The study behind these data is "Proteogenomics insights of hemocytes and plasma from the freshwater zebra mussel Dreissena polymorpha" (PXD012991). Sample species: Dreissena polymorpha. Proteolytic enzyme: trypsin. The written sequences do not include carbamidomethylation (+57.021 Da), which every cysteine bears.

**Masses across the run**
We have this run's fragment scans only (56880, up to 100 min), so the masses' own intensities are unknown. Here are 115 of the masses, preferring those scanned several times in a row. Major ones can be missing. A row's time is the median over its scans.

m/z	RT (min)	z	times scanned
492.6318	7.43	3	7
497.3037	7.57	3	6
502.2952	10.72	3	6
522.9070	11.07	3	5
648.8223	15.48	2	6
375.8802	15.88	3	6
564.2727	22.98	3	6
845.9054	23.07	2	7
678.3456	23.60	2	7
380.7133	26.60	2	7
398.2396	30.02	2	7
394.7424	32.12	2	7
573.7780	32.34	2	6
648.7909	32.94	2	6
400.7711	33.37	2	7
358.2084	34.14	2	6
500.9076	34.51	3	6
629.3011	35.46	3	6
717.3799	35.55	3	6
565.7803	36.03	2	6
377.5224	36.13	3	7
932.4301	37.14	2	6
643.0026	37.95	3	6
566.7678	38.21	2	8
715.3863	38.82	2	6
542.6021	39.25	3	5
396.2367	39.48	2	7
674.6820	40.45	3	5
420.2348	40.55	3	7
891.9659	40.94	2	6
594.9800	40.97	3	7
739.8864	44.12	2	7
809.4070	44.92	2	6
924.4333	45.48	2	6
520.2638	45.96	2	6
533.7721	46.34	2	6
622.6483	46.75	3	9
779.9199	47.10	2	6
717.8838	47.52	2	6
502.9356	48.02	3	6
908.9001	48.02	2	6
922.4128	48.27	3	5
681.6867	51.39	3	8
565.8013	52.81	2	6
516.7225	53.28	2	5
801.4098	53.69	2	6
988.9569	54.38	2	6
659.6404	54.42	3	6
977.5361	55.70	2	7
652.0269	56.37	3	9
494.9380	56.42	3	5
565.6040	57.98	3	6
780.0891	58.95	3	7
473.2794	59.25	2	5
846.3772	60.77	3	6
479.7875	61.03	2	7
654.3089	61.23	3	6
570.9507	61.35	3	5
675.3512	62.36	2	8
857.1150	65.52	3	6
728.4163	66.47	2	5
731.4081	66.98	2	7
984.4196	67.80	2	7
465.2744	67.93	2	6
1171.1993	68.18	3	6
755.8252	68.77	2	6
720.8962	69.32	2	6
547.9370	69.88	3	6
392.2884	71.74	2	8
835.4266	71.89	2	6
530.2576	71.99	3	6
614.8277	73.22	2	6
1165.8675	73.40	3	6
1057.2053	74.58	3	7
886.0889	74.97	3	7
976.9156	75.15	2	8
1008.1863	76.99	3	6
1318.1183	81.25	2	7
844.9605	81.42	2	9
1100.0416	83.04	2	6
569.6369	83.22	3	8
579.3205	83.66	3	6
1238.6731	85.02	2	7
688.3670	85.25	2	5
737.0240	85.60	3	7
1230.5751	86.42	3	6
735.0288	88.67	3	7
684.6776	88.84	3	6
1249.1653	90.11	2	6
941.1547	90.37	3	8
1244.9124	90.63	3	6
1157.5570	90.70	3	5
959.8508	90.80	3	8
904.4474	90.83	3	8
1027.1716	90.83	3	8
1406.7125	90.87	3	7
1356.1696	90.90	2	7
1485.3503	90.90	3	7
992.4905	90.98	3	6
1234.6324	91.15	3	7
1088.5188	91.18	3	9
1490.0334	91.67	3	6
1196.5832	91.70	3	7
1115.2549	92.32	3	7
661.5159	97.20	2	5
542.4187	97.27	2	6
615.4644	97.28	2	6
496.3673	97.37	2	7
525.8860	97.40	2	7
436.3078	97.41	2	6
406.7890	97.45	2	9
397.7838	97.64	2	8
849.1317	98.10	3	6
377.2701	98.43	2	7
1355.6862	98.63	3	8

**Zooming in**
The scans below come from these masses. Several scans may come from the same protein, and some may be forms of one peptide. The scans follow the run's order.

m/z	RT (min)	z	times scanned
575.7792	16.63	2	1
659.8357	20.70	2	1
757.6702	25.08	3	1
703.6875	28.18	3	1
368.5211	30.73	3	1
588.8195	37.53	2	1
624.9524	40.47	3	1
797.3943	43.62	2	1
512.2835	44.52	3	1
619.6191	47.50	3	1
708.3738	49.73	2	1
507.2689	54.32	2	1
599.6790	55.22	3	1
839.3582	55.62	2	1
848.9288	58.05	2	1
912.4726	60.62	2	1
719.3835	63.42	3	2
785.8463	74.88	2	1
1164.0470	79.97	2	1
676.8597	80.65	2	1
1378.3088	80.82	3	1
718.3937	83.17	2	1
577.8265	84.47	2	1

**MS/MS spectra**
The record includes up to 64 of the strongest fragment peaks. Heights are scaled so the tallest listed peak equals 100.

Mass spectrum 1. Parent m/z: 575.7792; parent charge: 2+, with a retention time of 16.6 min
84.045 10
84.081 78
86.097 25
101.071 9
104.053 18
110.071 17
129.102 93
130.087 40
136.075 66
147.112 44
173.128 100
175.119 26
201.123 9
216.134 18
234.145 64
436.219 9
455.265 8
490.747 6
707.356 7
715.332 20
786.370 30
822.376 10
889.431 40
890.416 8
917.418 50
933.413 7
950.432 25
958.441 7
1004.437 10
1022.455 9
ID: SLQDRDAMSK
Confidence: very high, 99%
Other contenders: none close
From: C2 domain-containing protein (DPMN_004836, A0A9D4MSB7)
Ions assigned: 147.11 = y1 | 234.15 = y2 | 436.22 = y4 | 707.36 = y6 | 822.38 = y7 | 950.43 = y8 | 201.12 = b2 | 715.33 = b6 | 786.37 = b7 | 917.42 = b8 | 1004.44 = b9 | 129.10 = y1-H2O | 130.09 = y1-NH3 | 216.13 = y2-H2O | 933.41 = y8-NH3 | 173.13 = a2 | 84.05 = imm. Q-NH3 | 84.08 = imm. K-NH3 | 86.10 = imm. L/I | 101.07 = imm. Q | 104.05 = imm. M

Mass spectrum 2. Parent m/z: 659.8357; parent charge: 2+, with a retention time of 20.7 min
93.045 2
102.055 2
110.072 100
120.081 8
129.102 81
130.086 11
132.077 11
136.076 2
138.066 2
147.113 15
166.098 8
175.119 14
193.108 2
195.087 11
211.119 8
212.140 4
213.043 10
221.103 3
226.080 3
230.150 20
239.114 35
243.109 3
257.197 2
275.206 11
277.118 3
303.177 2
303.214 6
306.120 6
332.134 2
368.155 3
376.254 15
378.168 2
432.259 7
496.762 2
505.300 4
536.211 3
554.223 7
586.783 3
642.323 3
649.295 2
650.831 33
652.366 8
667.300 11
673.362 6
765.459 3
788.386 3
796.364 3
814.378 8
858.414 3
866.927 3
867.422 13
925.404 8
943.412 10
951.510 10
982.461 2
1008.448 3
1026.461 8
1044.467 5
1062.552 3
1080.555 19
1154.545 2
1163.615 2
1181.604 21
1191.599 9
ID: HTEGEIFETKK
Confidence: very high, 99%
Other contenders: none close
From: Large ribosomal subunit protein eL6 (DPMN_010615, A0A9D4RZ92)
Ions assigned: 147.11 = y1 | 275.21 = y2 | 376.25 = y3 | 505.30 = y4 | 652.37 = y5 | 765.46 = y6 | 951.51 = y8 | 1080.56 = y9 | 1181.60 = y10 | 239.11 = b2 | 368.16 = b3 | 554.22 = b5 | 667.30 = b6 | 814.38 = b7 | 943.41 = b8 | 1044.47 = b9 | 586.78 = b10^2 | 129.10 = y1-H2O | 130.09 = y1-NH3 | 257.20 = y2-H2O | 1062.55 = y9-H2O | 221.10 = b2-H2O | 536.21 = b5-H2O | 649.30 = b6-H2O | 796.36 = b7-H2O | 925.40 = b8-H2O | 1026.46 = b9-H2O | 1154.55 = b10-H2O | 211.12 = a2 | 650.83 = prec-H2O^2 | 212.14 = internal TK-H2O | 230.15 = internal TK | 277.12 = internal FE | 378.17 = internal FET | 102.06 = imm. E | 110.07 = imm. H | 120.08 = imm. F

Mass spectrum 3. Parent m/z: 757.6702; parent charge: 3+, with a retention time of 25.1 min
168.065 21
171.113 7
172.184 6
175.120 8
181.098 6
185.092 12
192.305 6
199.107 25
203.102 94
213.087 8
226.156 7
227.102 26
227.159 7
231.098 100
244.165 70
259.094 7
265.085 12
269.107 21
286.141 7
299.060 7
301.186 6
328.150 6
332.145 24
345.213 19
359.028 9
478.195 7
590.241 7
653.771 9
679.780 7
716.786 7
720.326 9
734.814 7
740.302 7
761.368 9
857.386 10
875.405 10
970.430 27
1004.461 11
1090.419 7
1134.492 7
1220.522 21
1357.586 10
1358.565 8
ID: TETPEVEQHSEENGETETPK
Confidence: very high, 99%
Other contenders: none close
From: Nucleolar protein 58 (DPMN_188013, A0A9D4DPC5)
Ions assigned: 244.17 = y2 | 345.21 = y3 | 761.37 = y7 | 875.41 = y8 | 1004.46 = y9 | 1220.52 = y11 | 1357.59 = y12 | 857.39 = y15^2 | 970.43 = y17^2 | 231.10 = b2 | 332.15 = b3 | 226.16 = y2-H2O | 734.81 = y13-NH3^2 | 213.09 = b2-H2O | 203.10 = a2 | 171.11 = internal TP-CO | 181.10 = internal TP-H2O | 199.11 = internal TP | 227.10 = internal PE | 259.09 = internal EE | 328.15 = internal ETP

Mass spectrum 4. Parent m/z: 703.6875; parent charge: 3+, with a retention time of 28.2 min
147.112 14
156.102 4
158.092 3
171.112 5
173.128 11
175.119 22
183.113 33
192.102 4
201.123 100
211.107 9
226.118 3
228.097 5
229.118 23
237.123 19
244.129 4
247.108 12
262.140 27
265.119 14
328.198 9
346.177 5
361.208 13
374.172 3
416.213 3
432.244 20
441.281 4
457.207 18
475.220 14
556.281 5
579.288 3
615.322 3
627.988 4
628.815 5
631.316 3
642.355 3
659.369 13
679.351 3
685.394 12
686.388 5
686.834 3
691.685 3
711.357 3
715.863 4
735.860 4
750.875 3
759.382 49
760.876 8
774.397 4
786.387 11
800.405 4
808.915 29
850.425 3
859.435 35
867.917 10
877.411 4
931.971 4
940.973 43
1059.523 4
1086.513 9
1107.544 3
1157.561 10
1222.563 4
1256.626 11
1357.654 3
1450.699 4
ID: EVYTVSNERKEDQVAVDK
Confidence: very high, 99%
Other contenders: none close
From: Large ribosomal subunit protein eL6 (DPMN_010615, A0A9D4RZ92)
Ions assigned: 147.11 = y1 | 262.14 = y2 | 361.21 = y3 | 432.24 = y4 | 659.37 = y6 | 774.40 = y7 | 715.86 = y12^2 | 759.38 = y13^2 | 808.92 = y14^2 | 859.44 = y15^2 | 940.97 = y16^2 | 229.12 = b2 | 244.13 = y2-H2O | 750.88 = y13-NH3^2 | 800.41 = y14-NH3^2 | 850.43 = y15-H2O^2 | 931.97 = y16-H2O^2 | 211.11 = b2-H2O | 374.17 = b3-H2O | 475.22 = b4-H2O | 201.12 = a2 | 171.11 = internal VA | 237.12 = internal YT-CO | 247.11 = internal YT-H2O | 265.12 = internal YT

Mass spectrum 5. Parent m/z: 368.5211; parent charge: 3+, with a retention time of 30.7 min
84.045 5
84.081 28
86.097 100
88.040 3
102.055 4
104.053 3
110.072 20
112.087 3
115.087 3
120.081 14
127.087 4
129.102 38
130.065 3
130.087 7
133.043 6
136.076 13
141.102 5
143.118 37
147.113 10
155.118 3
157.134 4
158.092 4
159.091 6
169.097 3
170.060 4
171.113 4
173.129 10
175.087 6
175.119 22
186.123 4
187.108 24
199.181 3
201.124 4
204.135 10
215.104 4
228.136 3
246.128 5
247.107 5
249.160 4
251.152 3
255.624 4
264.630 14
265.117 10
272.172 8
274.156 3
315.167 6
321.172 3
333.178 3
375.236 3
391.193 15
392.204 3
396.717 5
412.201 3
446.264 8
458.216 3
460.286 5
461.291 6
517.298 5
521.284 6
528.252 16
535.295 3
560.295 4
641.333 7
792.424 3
ID: GLEYLHSER
Confidence: very high, 99%
Other contenders: none close
From: non-specific serine/threonine protein kinase (DPMN_135117, A0A9D4FYK3)
Ions assigned: 175.12 = y1 | 391.19 = y3 | 528.25 = y4 | 264.63 = y4^2 | 641.33 = y5 | 321.17 = y5^2 | 171.11 = b2 | 158.09 = y1-NH3 | 255.62 = y4-H2O^2 | 458.22 = y7-H2O^2 | 143.12 = a2 | 251.15 = internal LH | 84.05 = imm. E-H2O | 86.10 = imm. L/I | 102.06 = imm. E | 110.07 = imm. H | 112.09 = imm. R-NH3 | 136.08 = imm. Y

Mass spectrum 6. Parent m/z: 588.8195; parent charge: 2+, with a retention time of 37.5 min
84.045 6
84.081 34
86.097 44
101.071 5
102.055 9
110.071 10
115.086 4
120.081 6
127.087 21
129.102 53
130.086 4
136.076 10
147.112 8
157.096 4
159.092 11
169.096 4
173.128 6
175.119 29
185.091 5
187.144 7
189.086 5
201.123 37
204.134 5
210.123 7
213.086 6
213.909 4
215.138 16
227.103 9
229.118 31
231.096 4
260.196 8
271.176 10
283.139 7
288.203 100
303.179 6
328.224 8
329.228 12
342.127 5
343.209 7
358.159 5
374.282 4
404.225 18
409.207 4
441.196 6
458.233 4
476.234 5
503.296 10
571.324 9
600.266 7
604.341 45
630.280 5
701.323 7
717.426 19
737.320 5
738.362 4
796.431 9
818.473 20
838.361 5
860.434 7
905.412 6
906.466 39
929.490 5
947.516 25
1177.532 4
ID: VEETITVTAGR with an M+1 precursor
Confidence: very high, 99%
Other contenders: none close
From: Coatomer subunit delta (DPMN_076445, A0A9D3YJ31)
Ions assigned: 175.12 = y1 | 303.18 = y3 | 404.23 = y4 | 503.30 = y5 | 604.34 = y6 | 717.43 = y7 | 818.47 = y8 | 947.52 = y9 | 229.12 = b2 | 358.16 = b3 | 441.20 = b4-H2O | 201.12 = a2 | 84.05 = imm. E-H2O | 86.10 = imm. L/I | 102.06 = imm. E

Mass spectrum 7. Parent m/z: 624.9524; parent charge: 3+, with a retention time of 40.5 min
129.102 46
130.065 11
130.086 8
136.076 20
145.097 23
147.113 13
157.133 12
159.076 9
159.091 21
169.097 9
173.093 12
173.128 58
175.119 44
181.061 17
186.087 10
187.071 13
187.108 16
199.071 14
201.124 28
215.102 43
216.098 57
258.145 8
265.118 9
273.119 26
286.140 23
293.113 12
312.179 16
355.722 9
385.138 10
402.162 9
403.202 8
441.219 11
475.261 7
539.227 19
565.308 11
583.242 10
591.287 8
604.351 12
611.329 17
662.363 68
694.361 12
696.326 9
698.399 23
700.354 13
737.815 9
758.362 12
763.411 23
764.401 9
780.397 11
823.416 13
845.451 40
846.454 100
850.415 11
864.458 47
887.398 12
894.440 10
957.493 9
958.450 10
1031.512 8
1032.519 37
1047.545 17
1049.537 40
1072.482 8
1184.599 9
ID: VDALGEDTNAEM[Oxidation]GLEHR
Confidence: very high, 99%
Other contenders: none close
From: Nucleolar protein 58 (DPMN_188013, A0A9D4DPC5)
Ions assigned: 175.12 = y1 | 312.18 = y2 | 441.22 = y3 | 611.33 = y5 | 758.36 = y6 | 887.40 = y7 | 958.45 = y8 | 1072.48 = y9 | 737.82 = y13^2 | 215.10 = b2 | 286.14 = b3 | 694.36 = y6-CH4SO | 894.44 = y8-CH4SO | 187.11 = a2 | 258.15 = a3

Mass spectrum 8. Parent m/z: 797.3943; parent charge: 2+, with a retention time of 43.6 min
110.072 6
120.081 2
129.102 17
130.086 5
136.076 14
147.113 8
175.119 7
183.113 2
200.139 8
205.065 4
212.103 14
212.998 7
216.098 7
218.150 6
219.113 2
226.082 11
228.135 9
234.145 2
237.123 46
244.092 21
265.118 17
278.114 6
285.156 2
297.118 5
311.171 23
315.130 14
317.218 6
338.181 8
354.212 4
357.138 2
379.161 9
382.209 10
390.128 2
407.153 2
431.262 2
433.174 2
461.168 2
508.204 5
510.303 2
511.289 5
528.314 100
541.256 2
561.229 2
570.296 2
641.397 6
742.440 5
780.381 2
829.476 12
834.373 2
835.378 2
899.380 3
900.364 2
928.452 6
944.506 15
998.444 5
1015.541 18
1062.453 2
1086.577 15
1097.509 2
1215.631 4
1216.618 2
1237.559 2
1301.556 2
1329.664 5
ID: TYNEAADSTIPNVAK
Confidence: very high, 99%
Other contenders: none close
From: Nucleolar protein 58 (DPMN_188013, A0A9D4DPC5)
Ions assigned: 147.11 = y1 | 218.15 = y2 | 317.22 = y3 | 431.26 = y4 | 528.31 = y5 | 641.40 = y6 | 742.44 = y7 | 829.48 = y8 | 944.51 = y9 | 1015.54 = y10 | 1086.58 = y11 | 1215.63 = y12 | 1329.66 = y13 | 265.12 = b2 | 379.16 = b3 | 508.20 = b4 | 129.10 = y1-H2O | 130.09 = y1-NH3 | 200.14 = y2-H2O | 511.29 = y5-NH3 | 561.23 = b5-H2O | 237.12 = a2 | 212.10 = internal PN | 216.10 = internal NE-CO | 226.08 = internal NE-H2O | 244.09 = internal NE | 278.11 = internal YN | 285.16 = internal NVA | 297.12 = internal NEA-H2O | 311.17 = internal PNV | 315.13 = internal NEA | 382.21 = internal PNVA | 407.15 = internal YNE | 136.08 = imm. Y

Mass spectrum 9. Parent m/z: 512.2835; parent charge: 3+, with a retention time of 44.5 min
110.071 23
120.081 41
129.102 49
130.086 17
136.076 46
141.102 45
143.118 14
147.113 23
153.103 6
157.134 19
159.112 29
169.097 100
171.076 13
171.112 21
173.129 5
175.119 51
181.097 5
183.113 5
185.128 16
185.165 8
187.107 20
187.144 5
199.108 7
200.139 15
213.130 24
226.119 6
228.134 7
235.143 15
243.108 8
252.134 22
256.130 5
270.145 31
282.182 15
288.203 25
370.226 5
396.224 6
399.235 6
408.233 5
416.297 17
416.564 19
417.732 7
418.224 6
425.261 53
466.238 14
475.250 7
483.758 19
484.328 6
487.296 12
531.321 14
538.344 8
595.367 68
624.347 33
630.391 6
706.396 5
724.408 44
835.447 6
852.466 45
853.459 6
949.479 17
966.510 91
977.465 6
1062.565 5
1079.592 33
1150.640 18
ID: VSTPAINQEGIHIR
Confidence: very high, 99%
Other contenders: none close
From: Coatomer subunit delta (DPMN_076445, A0A9D3YJ31)
Ions assigned: 175.12 = y1 | 288.20 = y2 | 425.26 = y3 | 538.34 = y4 | 595.37 = y5 | 724.41 = y6 | 852.47 = y7 | 966.51 = y8 | 483.76 = y8^2 | 1079.59 = y9 | 1150.64 = y10 | 624.35 = y11^2 | 416.56 = y11^3 | 187.11 = b2 | 408.23 = y3-NH3 | 706.40 = y6-H2O | 835.45 = y7-NH3 | 417.73 = y7-H2O^2 | 418.22 = y7-NH3^2 | 949.48 = y8-NH3 | 475.25 = y8-NH3^2 | 1062.57 = y9-NH3 | 169.10 = b2-H2O | 270.15 = b3-H2O | 159.11 = a2 | 143.12 = internal GI-CO | 157.13 = internal AI-CO | 171.11 = internal GI | 181.10 = internal TP-H2O | 185.13 = internal AI | 199.11 = internal TP | 200.14 = internal IN-CO | 228.13 = internal IN | 243.11 = internal NQ | 282.18 = internal PAI | 396.22 = internal PAIN | 110.07 = imm. H

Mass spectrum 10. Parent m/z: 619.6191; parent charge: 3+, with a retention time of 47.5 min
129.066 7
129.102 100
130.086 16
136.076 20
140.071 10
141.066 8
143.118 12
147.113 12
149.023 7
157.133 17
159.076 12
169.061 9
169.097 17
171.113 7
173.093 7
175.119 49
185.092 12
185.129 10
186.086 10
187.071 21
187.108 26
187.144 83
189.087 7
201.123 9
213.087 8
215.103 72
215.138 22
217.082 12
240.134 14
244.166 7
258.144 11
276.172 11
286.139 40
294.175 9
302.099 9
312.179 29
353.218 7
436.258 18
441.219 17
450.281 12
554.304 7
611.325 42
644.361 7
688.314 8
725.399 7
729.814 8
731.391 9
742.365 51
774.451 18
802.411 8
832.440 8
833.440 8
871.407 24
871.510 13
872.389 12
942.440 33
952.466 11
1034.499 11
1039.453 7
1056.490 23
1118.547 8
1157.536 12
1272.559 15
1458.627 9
Against scan 7, this peptide measures about 16.00 Da lighter. The peaks in common include that scan's b2, b3, y1, y2, y3 and y5. Shifted by that mass, divided by the ion's charge: scan 7's y6 to 742.37, y7 to 871.41, y8 to 942.44, y9 to 1056.49, y13^2 to 729.81.
ID: VDALGEDTNAEMGLEHR
Confidence: very high, 99%
Other contenders: none close
From: Nucleolar protein 58 (DPMN_188013, A0A9D4DPC5)
Ions assigned: 175.12 = y1 | 312.18 = y2 | 441.22 = y3 | 554.30 = y4 | 611.33 = y5 | 742.37 = y6 | 871.41 = y7 | 942.44 = y8 | 1056.49 = y9 | 1157.54 = y10 | 1272.56 = y11 | 1458.63 = y13 | 729.81 = y13^2 | 215.10 = b2 | 286.14 = b3 | 1039.45 = y9-NH3 | 187.11 = a2 | 258.14 = a3 | 143.12 = internal LG-CO | 157.13 = internal AL-CO | 159.08 = internal DA-CO | 171.11 = internal LG | 185.13 = internal AL | 186.09 = internal NA | 187.07 = internal DA | 189.09 = internal DT-CO | 217.08 = internal DT | 302.10 = internal GED

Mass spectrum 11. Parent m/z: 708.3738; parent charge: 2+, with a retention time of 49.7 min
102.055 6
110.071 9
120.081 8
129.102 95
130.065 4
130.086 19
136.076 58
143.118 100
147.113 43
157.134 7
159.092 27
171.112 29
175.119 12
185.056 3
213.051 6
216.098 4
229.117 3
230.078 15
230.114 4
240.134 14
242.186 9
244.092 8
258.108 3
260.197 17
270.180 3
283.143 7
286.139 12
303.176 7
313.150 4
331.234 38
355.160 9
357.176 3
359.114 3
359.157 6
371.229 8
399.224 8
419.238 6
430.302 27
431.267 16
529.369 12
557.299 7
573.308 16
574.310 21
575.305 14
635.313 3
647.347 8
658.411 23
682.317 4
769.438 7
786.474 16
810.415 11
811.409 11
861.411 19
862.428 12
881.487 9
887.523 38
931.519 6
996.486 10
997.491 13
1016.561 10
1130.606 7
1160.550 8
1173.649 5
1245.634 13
ID: GIDNETQEVVAIK
Confidence: very high, 99%
Other contenders: none close
From: non-specific serine/threonine protein kinase (DPMN_135117, A0A9D4FYK3)
Ions assigned: 147.11 = y1 | 260.20 = y2 | 331.23 = y3 | 430.30 = y4 | 529.37 = y5 | 658.41 = y6 | 786.47 = y7 | 887.52 = y8 | 1016.56 = y9 | 1130.61 = y10 | 1245.63 = y11 | 171.11 = b2 | 286.14 = b3 | 129.10 = y1-H2O | 130.09 = y1-NH3 | 242.19 = y2-H2O | 769.44 = y7-NH3 | 143.12 = a2 | 216.10 = internal NE-CO | 229.12 = internal ID | 230.08 = internal DN | 230.11 = internal TQ | 244.09 = internal NE | 258.11 = internal QE | 270.18 = internal VVA | 357.18 = internal QEV | 359.16 = internal ETQ | 399.22 = internal EVVA | 102.06 = imm. E
Likely also present: EKIDPTNYYWYTDQRK (3+, m/z 707.34): 371.23 = b3 | 647.35 = y5 | 810.42 = y6 | 996.49 = y7

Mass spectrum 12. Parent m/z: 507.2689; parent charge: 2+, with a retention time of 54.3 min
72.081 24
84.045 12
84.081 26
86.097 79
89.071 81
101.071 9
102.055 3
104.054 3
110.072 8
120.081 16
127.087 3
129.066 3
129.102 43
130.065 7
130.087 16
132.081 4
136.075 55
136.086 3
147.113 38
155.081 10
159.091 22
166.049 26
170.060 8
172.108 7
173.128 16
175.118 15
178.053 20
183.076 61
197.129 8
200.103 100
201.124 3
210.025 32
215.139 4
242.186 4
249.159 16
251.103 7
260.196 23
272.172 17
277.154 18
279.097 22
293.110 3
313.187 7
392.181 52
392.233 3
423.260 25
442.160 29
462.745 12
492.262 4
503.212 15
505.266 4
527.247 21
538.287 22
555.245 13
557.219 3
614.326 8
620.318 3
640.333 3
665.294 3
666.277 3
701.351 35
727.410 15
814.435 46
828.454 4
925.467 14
ID: AQLYDYIK
Confidence: very high, 99%
Other contenders: none close
From: Nucleolar protein 58 (DPMN_188013, A0A9D4DPC5)
Ions assigned: 147.11 = y1 | 260.20 = y2 | 423.26 = y3 | 538.29 = y4 | 701.35 = y5 | 814.44 = y6 | 200.10 = b2 | 313.19 = b3 | 129.10 = y1-H2O | 130.09 = y1-NH3 | 242.19 = y2-H2O | 925.47 = y7-NH3 | 462.75 = y7-H2O^2 | 183.08 = b2-NH3 | 172.11 = a2 | 249.16 = internal LY-CO | 251.10 = internal YD-CO | 277.15 = internal LY | 279.10 = internal YD | 392.18 = internal LYD | 442.16 = internal YDY | 555.25 = internal LYDY | 84.05 = imm. Q-NH3 | 84.08 = imm. K-NH3 | 86.10 = imm. L/I | 101.07 = imm. Q | 136.08 = imm. Y

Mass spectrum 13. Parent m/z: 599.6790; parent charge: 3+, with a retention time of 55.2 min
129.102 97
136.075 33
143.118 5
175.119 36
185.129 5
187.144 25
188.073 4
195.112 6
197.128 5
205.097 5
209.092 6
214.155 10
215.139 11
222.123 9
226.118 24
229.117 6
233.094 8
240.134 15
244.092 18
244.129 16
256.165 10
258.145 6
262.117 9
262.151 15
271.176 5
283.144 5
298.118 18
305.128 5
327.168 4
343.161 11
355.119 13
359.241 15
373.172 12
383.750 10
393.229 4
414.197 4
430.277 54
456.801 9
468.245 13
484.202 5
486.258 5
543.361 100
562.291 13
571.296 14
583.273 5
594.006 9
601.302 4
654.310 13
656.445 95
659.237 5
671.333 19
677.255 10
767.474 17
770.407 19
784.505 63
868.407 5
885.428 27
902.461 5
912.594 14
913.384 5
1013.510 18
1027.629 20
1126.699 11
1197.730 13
ID: KEDQVAVDKQILAAIR
Confidence: very high, 99%
Other contenders: none close
From: Large ribosomal subunit protein eL6 (DPMN_010615, A0A9D4RZ92)
Ions assigned: 175.12 = y1 | 359.24 = y3 | 430.28 = y4 | 543.36 = y5 | 656.45 = y6 | 784.51 = y7 | 912.59 = y8 | 456.80 = y8^2 | 1027.63 = y9 | 1126.70 = y10 | 1197.73 = y11 | 258.15 = b2 | 373.17 = b3 | 671.33 = b6 | 770.41 = b7 | 885.43 = b8 | 1013.51 = b9 | 571.30 = b10^2 | 271.18 = y2-NH3 | 767.47 = y7-NH3 | 240.13 = b2-H2O | 484.20 = b4-NH3 | 583.27 = b5-NH3 | 654.31 = b6-NH3 | 327.17 = b6-H2O^2 | 868.41 = b8-NH3 | 562.29 = b10-H2O^2 | 594.01 = prec-NH3^3 | 185.13 = internal LA | 244.09 = internal DQ | 244.13 = internal DK | 256.17 = internal LAA | 343.16 = internal DQV | 414.20 = internal DQVA

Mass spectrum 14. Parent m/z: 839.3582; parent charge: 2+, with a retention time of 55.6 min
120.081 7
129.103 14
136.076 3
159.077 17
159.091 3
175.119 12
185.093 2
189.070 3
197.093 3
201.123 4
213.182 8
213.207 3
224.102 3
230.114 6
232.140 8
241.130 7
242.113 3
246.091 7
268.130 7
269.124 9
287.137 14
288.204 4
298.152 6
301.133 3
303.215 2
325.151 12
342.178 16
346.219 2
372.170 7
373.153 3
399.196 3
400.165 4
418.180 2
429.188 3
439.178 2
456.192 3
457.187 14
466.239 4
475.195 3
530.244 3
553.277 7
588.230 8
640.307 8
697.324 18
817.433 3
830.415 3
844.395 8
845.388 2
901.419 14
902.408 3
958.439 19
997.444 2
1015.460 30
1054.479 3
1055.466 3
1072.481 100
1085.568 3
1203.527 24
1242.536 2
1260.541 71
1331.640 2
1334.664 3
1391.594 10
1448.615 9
ID: TGAGMGMGGGGFGSSSFGR
Confidence: very high, 99%
Other contenders: none close
From: Coatomer subunit delta (DPMN_076445, A0A9D3YJ31)
Ions assigned: 175.12 = y1 | 232.14 = y2 | 466.24 = y4 | 553.28 = y5 | 640.31 = y6 | 697.32 = y7 | 844.40 = y8 | 901.42 = y9 | 958.44 = y10 | 1015.46 = y11 | 1072.48 = y12 | 1203.53 = y13 | 1260.54 = y14 | 1391.59 = y15 | 1448.62 = y16 | 159.08 = b2 | 230.11 = b3 | 287.14 = b4 | 418.18 = b5 | 475.20 = b6 | 997.44 = y11-H2O | 1054.48 = y12-H2O | 1055.47 = y12-NH3 | 1242.54 = y14-H2O | 269.12 = b4-H2O | 400.17 = b5-H2O | 457.19 = b6-H2O | 588.23 = b7-H2O | 189.07 = internal GM | 246.09 = internal GMG | 120.08 = imm. F

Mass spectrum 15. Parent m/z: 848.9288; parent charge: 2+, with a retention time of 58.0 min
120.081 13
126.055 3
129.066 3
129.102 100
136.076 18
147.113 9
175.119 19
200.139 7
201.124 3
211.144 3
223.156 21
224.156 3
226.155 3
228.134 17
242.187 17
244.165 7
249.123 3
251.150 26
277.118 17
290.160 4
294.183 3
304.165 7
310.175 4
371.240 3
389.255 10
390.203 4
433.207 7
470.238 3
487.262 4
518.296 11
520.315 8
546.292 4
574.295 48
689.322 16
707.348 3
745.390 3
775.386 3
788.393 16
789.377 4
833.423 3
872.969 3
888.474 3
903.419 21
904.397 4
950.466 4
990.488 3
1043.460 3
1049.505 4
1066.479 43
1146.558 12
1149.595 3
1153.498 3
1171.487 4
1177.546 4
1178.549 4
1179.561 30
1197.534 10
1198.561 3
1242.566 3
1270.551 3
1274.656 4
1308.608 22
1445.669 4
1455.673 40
ID: LKFEIYDVDSPSQR
Confidence: very high, 99%
Other contenders: none close
From: C2 domain-containing protein (DPMN_004836, A0A9D4MSB7)
Ions assigned: 175.12 = y1 | 487.26 = y4 | 574.30 = y5 | 689.32 = y6 | 788.39 = y7 | 903.42 = y8 | 1066.48 = y9 | 1179.56 = y10 | 1308.61 = y11 | 1455.67 = y12 | 242.19 = b2 | 389.26 = b3 | 518.30 = b4 | 470.24 = y4-NH3 | 371.24 = b3-H2O | 249.12 = internal FE-CO | 277.12 = internal FE | 390.20 = internal FEI | 120.08 = imm. F | 136.08 = imm. Y

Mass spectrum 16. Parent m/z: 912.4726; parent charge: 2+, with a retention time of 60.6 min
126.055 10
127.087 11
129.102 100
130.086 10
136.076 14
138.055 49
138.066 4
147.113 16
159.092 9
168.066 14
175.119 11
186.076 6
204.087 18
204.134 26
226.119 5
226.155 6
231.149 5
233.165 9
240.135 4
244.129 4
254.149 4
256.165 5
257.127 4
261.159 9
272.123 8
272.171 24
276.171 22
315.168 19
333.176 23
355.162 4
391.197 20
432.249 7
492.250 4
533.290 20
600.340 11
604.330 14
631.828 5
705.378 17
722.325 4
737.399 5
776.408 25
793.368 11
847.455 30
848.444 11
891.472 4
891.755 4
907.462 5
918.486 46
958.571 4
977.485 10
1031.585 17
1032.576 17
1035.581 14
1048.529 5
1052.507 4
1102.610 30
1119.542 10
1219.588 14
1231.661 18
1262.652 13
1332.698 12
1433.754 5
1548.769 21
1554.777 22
ID: FKDTTEALAAATATVEGK
Confidence: very high, 99%
Other contenders: none close
From: Nucleolar protein 58 (DPMN_188013, A0A9D4DPC5)
Ions assigned: 147.11 = y1 | 204.13 = y2 | 333.18 = y3 | 432.25 = y4 | 533.29 = y5 | 604.33 = y6 | 705.38 = y7 | 776.41 = y8 | 847.46 = y9 | 918.49 = y10 | 1031.59 = y11 | 1102.61 = y12 | 1231.66 = y13 | 1332.70 = y14 | 1433.75 = y15 | 1548.77 = y16 | 276.17 = b2 | 391.20 = b3 | 492.25 = b4 | 722.33 = b6 | 793.37 = b7 | 977.49 = b9 | 1048.53 = b10 | 129.10 = y1-H2O | 130.09 = y1-NH3 | 315.17 = y3-H2O | 244.13 = internal KD | 256.17 = internal ALA

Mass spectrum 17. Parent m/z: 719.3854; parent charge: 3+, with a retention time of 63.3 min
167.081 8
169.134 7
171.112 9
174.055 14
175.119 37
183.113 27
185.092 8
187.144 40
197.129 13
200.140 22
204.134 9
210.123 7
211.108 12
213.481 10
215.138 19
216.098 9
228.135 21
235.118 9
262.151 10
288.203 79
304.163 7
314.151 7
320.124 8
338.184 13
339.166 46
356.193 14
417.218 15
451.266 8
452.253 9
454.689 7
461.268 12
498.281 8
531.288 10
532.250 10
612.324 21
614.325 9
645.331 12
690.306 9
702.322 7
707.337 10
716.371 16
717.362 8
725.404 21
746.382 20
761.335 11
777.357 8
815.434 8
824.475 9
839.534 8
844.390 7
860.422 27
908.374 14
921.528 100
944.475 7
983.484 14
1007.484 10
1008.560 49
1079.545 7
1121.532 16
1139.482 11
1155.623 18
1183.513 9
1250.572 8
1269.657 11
ID: QVQLYGPTNFSPVINHVSR
Confidence: high, 90%
Other contenders: none close
From: C2 domain-containing protein (DPMN_004836, A0A9D4MSB7)
Ions assigned: 175.12 = y1 | 262.15 = y2 | 498.28 = y4 | 612.32 = y5 | 725.40 = y6 | 824.48 = y7 | 921.53 = y8 | 461.27 = y8^2 | 1008.56 = y9 | 1155.62 = y10 | 1269.66 = y11 | 228.14 = b2 | 356.19 = b3 | 210.12 = b2-H2O | 211.11 = b2-NH3 | 338.18 = b3-H2O | 339.17 = b3-NH3 | 451.27 = b4-H2O | 452.25 = b4-NH3 | 614.33 = b5-H2O | 200.14 = a2 | 167.08 = internal SP-H2O | 169.13 = internal PV-CO | 185.09 = internal SP | 197.13 = internal PV | 216.10 = internal TN

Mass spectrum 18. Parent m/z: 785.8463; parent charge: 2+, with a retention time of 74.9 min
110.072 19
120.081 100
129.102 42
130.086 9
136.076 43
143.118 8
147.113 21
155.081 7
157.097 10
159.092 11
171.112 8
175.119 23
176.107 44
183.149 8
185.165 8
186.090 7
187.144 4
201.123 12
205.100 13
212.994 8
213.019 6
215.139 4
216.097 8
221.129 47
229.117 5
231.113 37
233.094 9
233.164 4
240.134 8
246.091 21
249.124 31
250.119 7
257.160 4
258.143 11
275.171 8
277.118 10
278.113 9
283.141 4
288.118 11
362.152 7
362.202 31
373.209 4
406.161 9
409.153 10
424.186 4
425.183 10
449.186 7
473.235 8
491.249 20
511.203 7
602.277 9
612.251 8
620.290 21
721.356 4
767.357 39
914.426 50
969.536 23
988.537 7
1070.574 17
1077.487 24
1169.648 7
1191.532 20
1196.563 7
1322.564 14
ID: FTMNYFFEESQK
Confidence: very high, 99%
Other contenders: none close
From: C2 domain-containing protein (DPMN_004836, A0A9D4MSB7)
Ions assigned: 147.11 = y1 | 275.17 = y2 | 362.20 = y3 | 491.25 = y4 | 620.29 = y5 | 767.36 = y6 | 914.43 = y7 | 1077.49 = y8 | 1191.53 = y9 | 1322.56 = y10 | 249.12 = b2 | 129.10 = y1-H2O | 130.09 = y1-NH3 | 257.16 = y2-H2O | 258.14 = y2-NH3 | 473.24 = y4-H2O | 602.28 = y5-H2O | 231.11 = b2-H2O | 362.15 = b3-H2O | 221.13 = a2 | 205.10 = internal TM-CO | 216.10 = internal SQ | 233.09 = internal TM | 246.09 = internal MN | 250.12 = internal NY-CO | 277.12 = internal FE | 278.11 = internal NY | 406.16 = internal FEE | 409.15 = internal MNY | 424.19 = internal FFE | 425.18 = internal NYF | 120.08 = imm. F | 136.08 = imm. Y

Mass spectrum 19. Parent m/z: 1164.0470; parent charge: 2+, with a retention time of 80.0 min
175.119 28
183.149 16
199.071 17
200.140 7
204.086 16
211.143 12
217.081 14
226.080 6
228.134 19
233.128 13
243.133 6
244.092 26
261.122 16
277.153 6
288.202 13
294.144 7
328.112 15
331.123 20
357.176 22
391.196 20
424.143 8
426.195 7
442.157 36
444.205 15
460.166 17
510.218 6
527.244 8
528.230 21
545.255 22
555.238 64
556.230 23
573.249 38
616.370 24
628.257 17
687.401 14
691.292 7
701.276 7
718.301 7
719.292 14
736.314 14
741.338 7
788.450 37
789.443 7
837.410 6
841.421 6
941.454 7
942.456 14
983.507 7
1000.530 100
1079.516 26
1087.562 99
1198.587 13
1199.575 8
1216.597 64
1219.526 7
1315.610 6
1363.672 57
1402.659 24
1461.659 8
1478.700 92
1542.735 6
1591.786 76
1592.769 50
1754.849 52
ID: ESENLYLDFESPDTANELLK
Confidence: very high, 99%
Other contenders: none close
From: Nucleolar protein 58 (DPMN_188013, A0A9D4DPC5)
Ions assigned: 616.37 = y5 | 687.40 = y6 | 788.45 = y7 | 1000.53 = y9 | 1087.56 = y10 | 1216.60 = y11 | 1363.67 = y12 | 1478.70 = y13 | 1591.79 = y14 | 1754.85 = y15 | 217.08 = b2 | 460.17 = b4 | 573.25 = b5 | 736.31 = b6 | 983.51 = y9-NH3 | 1198.59 = y11-H2O | 1199.58 = y11-NH3 | 199.07 = b2-H2O | 328.11 = b3-H2O | 442.16 = b4-H2O | 555.24 = b5-H2O | 556.23 = b5-NH3 | 718.30 = b6-H2O | 719.29 = b6-NH3 | 545.26 = a5 | 200.14 = internal NL-CO | 226.08 = internal EN-H2O | 228.13 = internal NL | 243.13 = internal EL | 244.09 = internal EN | 277.15 = internal LY | 331.12 = internal SEN | 357.18 = internal ENL | 391.20 = internal NLY | 444.21 = internal SENL | 628.26 = internal PDTANE

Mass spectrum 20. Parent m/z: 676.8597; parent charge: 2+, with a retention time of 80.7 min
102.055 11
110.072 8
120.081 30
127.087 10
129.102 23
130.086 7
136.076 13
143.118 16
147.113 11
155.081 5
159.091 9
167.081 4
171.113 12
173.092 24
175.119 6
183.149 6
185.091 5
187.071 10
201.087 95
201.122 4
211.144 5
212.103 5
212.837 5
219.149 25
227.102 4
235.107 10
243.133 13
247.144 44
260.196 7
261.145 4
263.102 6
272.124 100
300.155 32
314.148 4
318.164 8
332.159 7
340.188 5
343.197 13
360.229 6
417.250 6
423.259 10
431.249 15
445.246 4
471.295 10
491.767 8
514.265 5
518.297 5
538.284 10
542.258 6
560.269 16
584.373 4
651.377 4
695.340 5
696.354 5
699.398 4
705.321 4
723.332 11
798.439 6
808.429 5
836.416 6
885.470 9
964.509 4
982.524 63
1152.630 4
ID: AEAVPSFLDYLK
Confidence: very high, 99%
Other contenders: none close
From: C2 domain-containing protein (DPMN_004836, A0A9D4MSB7)
Ions assigned: 147.11 = y1 | 260.20 = y2 | 423.26 = y3 | 538.28 = y4 | 798.44 = y6 | 885.47 = y7 | 982.52 = y8 | 491.77 = y8^2 | 1152.63 = y10 | 201.09 = b2 | 272.12 = b3 | 129.10 = y1-H2O | 130.09 = y1-NH3 | 964.51 = y8-H2O | 173.09 = a2 | 143.12 = internal AV-CO | 167.08 = internal PS-H2O | 171.11 = internal AV | 185.09 = internal PS | 235.11 = internal SF | 300.16 = internal EAV | 314.15 = internal PSF-H2O | 332.16 = internal PSF | 445.25 = internal PSFL | 560.27 = internal PSFLD | 723.33 = internal PSFLDY | 102.06 = imm. E | 120.08 = imm. F | 136.08 = imm. Y

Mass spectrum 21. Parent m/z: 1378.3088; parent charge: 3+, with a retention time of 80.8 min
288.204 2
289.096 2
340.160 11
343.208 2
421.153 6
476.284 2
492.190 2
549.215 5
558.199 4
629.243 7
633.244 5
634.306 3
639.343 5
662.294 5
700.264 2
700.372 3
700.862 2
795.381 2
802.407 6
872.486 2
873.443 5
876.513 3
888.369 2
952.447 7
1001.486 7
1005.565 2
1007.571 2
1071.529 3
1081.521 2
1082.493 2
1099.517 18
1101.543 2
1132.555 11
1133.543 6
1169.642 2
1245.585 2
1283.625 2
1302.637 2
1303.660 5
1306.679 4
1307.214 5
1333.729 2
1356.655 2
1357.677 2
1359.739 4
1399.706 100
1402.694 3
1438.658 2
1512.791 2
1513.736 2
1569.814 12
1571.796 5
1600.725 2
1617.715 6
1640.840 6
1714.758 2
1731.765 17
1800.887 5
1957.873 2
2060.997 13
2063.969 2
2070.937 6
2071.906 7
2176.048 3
ID: LQNGSVSHEFPCNFNPQNPYCAGIPGIMQAYYTSLR with an M+2 precursor
Confidence: moderate, 70%
Other contenders: LQNGSVSHEFPCNFNPQN[Deamidated]PYCAGIPGIMQAYYTSLR with an M+1 precursor (very low, 25%)
Either deamidation, or the instrument picked a heavier isotope.
From: C2 domain-containing protein (DPMN_004836, A0A9D4MSB7)
Ions assigned (top candidate): 288.20 = y2 | 476.28 = y4 | 639.34 = y5 | 802.41 = y6 | 873.44 = y7 | 1001.49 = y8 | 1132.56 = y9 | 1302.64 = y11 | 1399.71 = y12 | 1512.79 = y13 | 1569.81 = y14 | 1640.84 = y15 | 1800.89 = y16 | 2061.00 = y18 | 952.45 = b9 | 1099.52 = b10 | 1617.72 = b14 | 1731.77 = b15 | 2070.94 = b18 | 1081.52 = b10-H2O | 1082.49 = b10-NH3 | 1714.76 = b15-NH3 | 1071.53 = a10 | 289.10 = internal CAG | 340.16 = internal NPQ | 421.15 = internal PYC | 492.19 = internal PYCA | 549.22 = internal PYCAG | 633.24 = internal PCNFN | 662.29 = internal PYCAGI

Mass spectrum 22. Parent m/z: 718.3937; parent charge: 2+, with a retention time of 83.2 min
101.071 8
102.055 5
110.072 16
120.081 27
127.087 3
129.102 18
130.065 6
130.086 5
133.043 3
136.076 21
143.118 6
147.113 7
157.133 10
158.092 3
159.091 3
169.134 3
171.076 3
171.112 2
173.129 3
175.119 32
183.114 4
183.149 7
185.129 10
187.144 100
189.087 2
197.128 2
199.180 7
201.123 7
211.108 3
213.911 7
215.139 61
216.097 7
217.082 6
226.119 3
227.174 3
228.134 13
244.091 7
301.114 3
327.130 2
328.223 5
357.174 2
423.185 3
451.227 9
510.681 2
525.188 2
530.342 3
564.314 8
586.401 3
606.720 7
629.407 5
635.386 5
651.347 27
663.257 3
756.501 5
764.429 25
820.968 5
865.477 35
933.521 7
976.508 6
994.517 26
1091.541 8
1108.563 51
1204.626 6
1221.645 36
ID: TLLNETLSLFER
Confidence: very high, 99%
Other contenders: none close
From: Deoxyhypusine hydroxylase (DPMN_083282, A0A9D3YCI5)
Ions assigned: 175.12 = y1 | 451.23 = y3 | 564.31 = y4 | 651.35 = y5 | 764.43 = y6 | 865.48 = y7 | 994.52 = y8 | 1108.56 = y9 | 1221.65 = y10 | 215.14 = b2 | 328.22 = b3 | 158.09 = y1-NH3 | 976.51 = y8-H2O | 1091.54 = y9-NH3 | 1204.63 = y10-NH3 | 197.13 = b2-H2O | 187.14 = a2 | 173.13 = internal LS-CO | 183.11 = internal LS-H2O | 199.18 = internal LL-CO | 201.12 = internal LS | 216.10 = internal NE-CO | 227.17 = internal LL | 228.13 = internal LN | 244.09 = internal NE | 357.17 = internal LNE | 102.06 = imm. E | 120.08 = imm. F

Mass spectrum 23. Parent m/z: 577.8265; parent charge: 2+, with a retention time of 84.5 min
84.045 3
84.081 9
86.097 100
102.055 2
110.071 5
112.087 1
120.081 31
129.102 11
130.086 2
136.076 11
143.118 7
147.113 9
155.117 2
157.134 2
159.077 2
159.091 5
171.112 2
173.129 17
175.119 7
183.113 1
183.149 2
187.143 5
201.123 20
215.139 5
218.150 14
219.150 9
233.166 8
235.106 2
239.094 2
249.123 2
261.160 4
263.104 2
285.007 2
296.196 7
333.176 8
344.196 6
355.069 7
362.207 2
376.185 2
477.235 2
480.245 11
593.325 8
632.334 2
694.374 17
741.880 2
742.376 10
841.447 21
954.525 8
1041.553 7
ID: LSIFTLFDAK
Confidence: very high, 99%
Other contenders: none close
From: CW-type domain-containing protein (DPMN_006920, A0A9D4RXW8)
Ions assigned: 147.11 = y1 | 218.15 = y2 | 333.18 = y3 | 480.25 = y4 | 593.33 = y5 | 694.37 = y6 | 841.45 = y7 | 954.53 = y8 | 1041.55 = y9 | 201.12 = b2 | 129.10 = y1-H2O | 130.09 = y1-NH3 | 183.11 = b2-H2O | 296.20 = b3-H2O | 173.13 = a2 | 187.14 = internal TL-CO | 215.14 = internal TL | 233.17 = internal IF-CO | 235.11 = internal FD-CO | 249.12 = internal FT | 261.16 = internal IF | 263.10 = internal FD | 344.20 = internal IFT-H2O | 362.21 = internal IFT | 376.19 = internal LFD | 477.24 = internal TLFD | 84.08 = imm. K-NH3 | 86.10 = imm. L/I | 120.08 = imm. F

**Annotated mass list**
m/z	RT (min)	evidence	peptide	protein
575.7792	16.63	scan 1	SLQDRDAMSK	C2 domain-containing protein (A0A9D4MSB7)
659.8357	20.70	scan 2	HTEGEIFETKK	Large ribosomal subunit protein eL6 (A0A9D4RZ92)
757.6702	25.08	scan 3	TETPEVEQHSEENGETETPK	Nucleolar protein 58 (A0A9D4DPC5)
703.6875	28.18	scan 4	EVYTVSNERKEDQVAVDK	Large ribosomal subunit protein eL6 (A0A9D4RZ92)
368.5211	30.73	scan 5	GLEYLHSER	non-specific serine/threonine protein kinase (A0A9D4FYK3)
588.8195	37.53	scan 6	VEETITVTAGR with an M+1 precursor	Coatomer subunit delta (A0A9D3YJ31)
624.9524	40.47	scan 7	VDALGEDTNAEM[Oxidation]GLEHR	Nucleolar protein 58 (A0A9D4DPC5)
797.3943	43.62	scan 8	TYNEAADSTIPNVAK	Nucleolar protein 58 (A0A9D4DPC5)
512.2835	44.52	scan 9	VSTPAINQEGIHIR	Coatomer subunit delta (A0A9D3YJ31)
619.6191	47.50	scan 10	VDALGEDTNAEMGLEHR	Nucleolar protein 58 (A0A9D4DPC5)
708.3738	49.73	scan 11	GIDNETQEVVAIK	non-specific serine/threonine protein kinase (A0A9D4FYK3)
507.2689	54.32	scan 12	AQLYDYIK	Nucleolar protein 58 (A0A9D4DPC5)
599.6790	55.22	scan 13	KEDQVAVDKQILAAIR	Large ribosomal subunit protein eL6 (A0A9D4RZ92)
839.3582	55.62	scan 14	TGAGMGMGGGGFGSSSFGR	Coatomer subunit delta (A0A9D3YJ31)
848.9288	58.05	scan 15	LKFEIYDVDSPSQR	C2 domain-containing protein (A0A9D4MSB7)
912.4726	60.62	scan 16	FKDTTEALAAATATVEGK	Nucleolar protein 58 (A0A9D4DPC5)
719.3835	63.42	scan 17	QVQLYGPTNFSPVINHVSR	C2 domain-containing protein (A0A9D4MSB7)
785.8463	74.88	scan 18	FTMNYFFEESQK	C2 domain-containing protein (A0A9D4MSB7)
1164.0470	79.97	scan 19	ESENLYLDFESPDTANELLK	Nucleolar protein 58 (A0A9D4DPC5)
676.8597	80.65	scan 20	AEAVPSFLDYLK	C2 domain-containing protein (A0A9D4MSB7)
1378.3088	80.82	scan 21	LQNGSVSHEFPCNFNPQNPYCAGIPGIMQAYYTSLR with an M+2 precursor (uncertain)	C2 domain-containing protein (A0A9D4MSB7)
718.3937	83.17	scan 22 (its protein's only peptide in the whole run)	TLLNETLSLFER	Deoxyhypusine hydroxylase (A0A9D3YCI5) (rests on one peptide)
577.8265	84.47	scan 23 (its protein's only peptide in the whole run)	LSIFTLFDAK	CW-type domain-containing protein (A0A9D4RXW8) (rests on one peptide)

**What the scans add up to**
- Scans 1, 15, 17, 18, 20 and 21: 6 peptides of C2 domain-containing protein (DPMN_004836, A0A9D4MSB7). These scans cover residues 1-10, 48-73, 257-268 and 334-388 of its 492 residues.
- Scans 2, 4 and 13: 3 peptides of Large ribosomal subunit protein eL6 (DPMN_010615, A0A9D4RZ92). These scans cover residues 150-185 of its 214 residues.
- Scans 3, 7, 8, 10, 12, 16 and 19: 6 peptides of Nucleolar protein 58 (DPMN_188013, A0A9D4DPC5). These scans cover residues 24-43, 50-67, 269-276, 372-388, 427-441 and 459-478 of its 526 residues.
- Scans 5 and 11: 2 peptides of non-specific serine/threonine protein kinase (DPMN_135117, A0A9D4FYK3). These scans cover residues 37-49 and 127-135 of its 142 residues.
- Scans 6, 9 and 14: 3 peptides of Coatomer subunit delta (DPMN_076445, A0A9D3YJ31). These scans cover residues 159-177 and 247-271 of its 494 residues.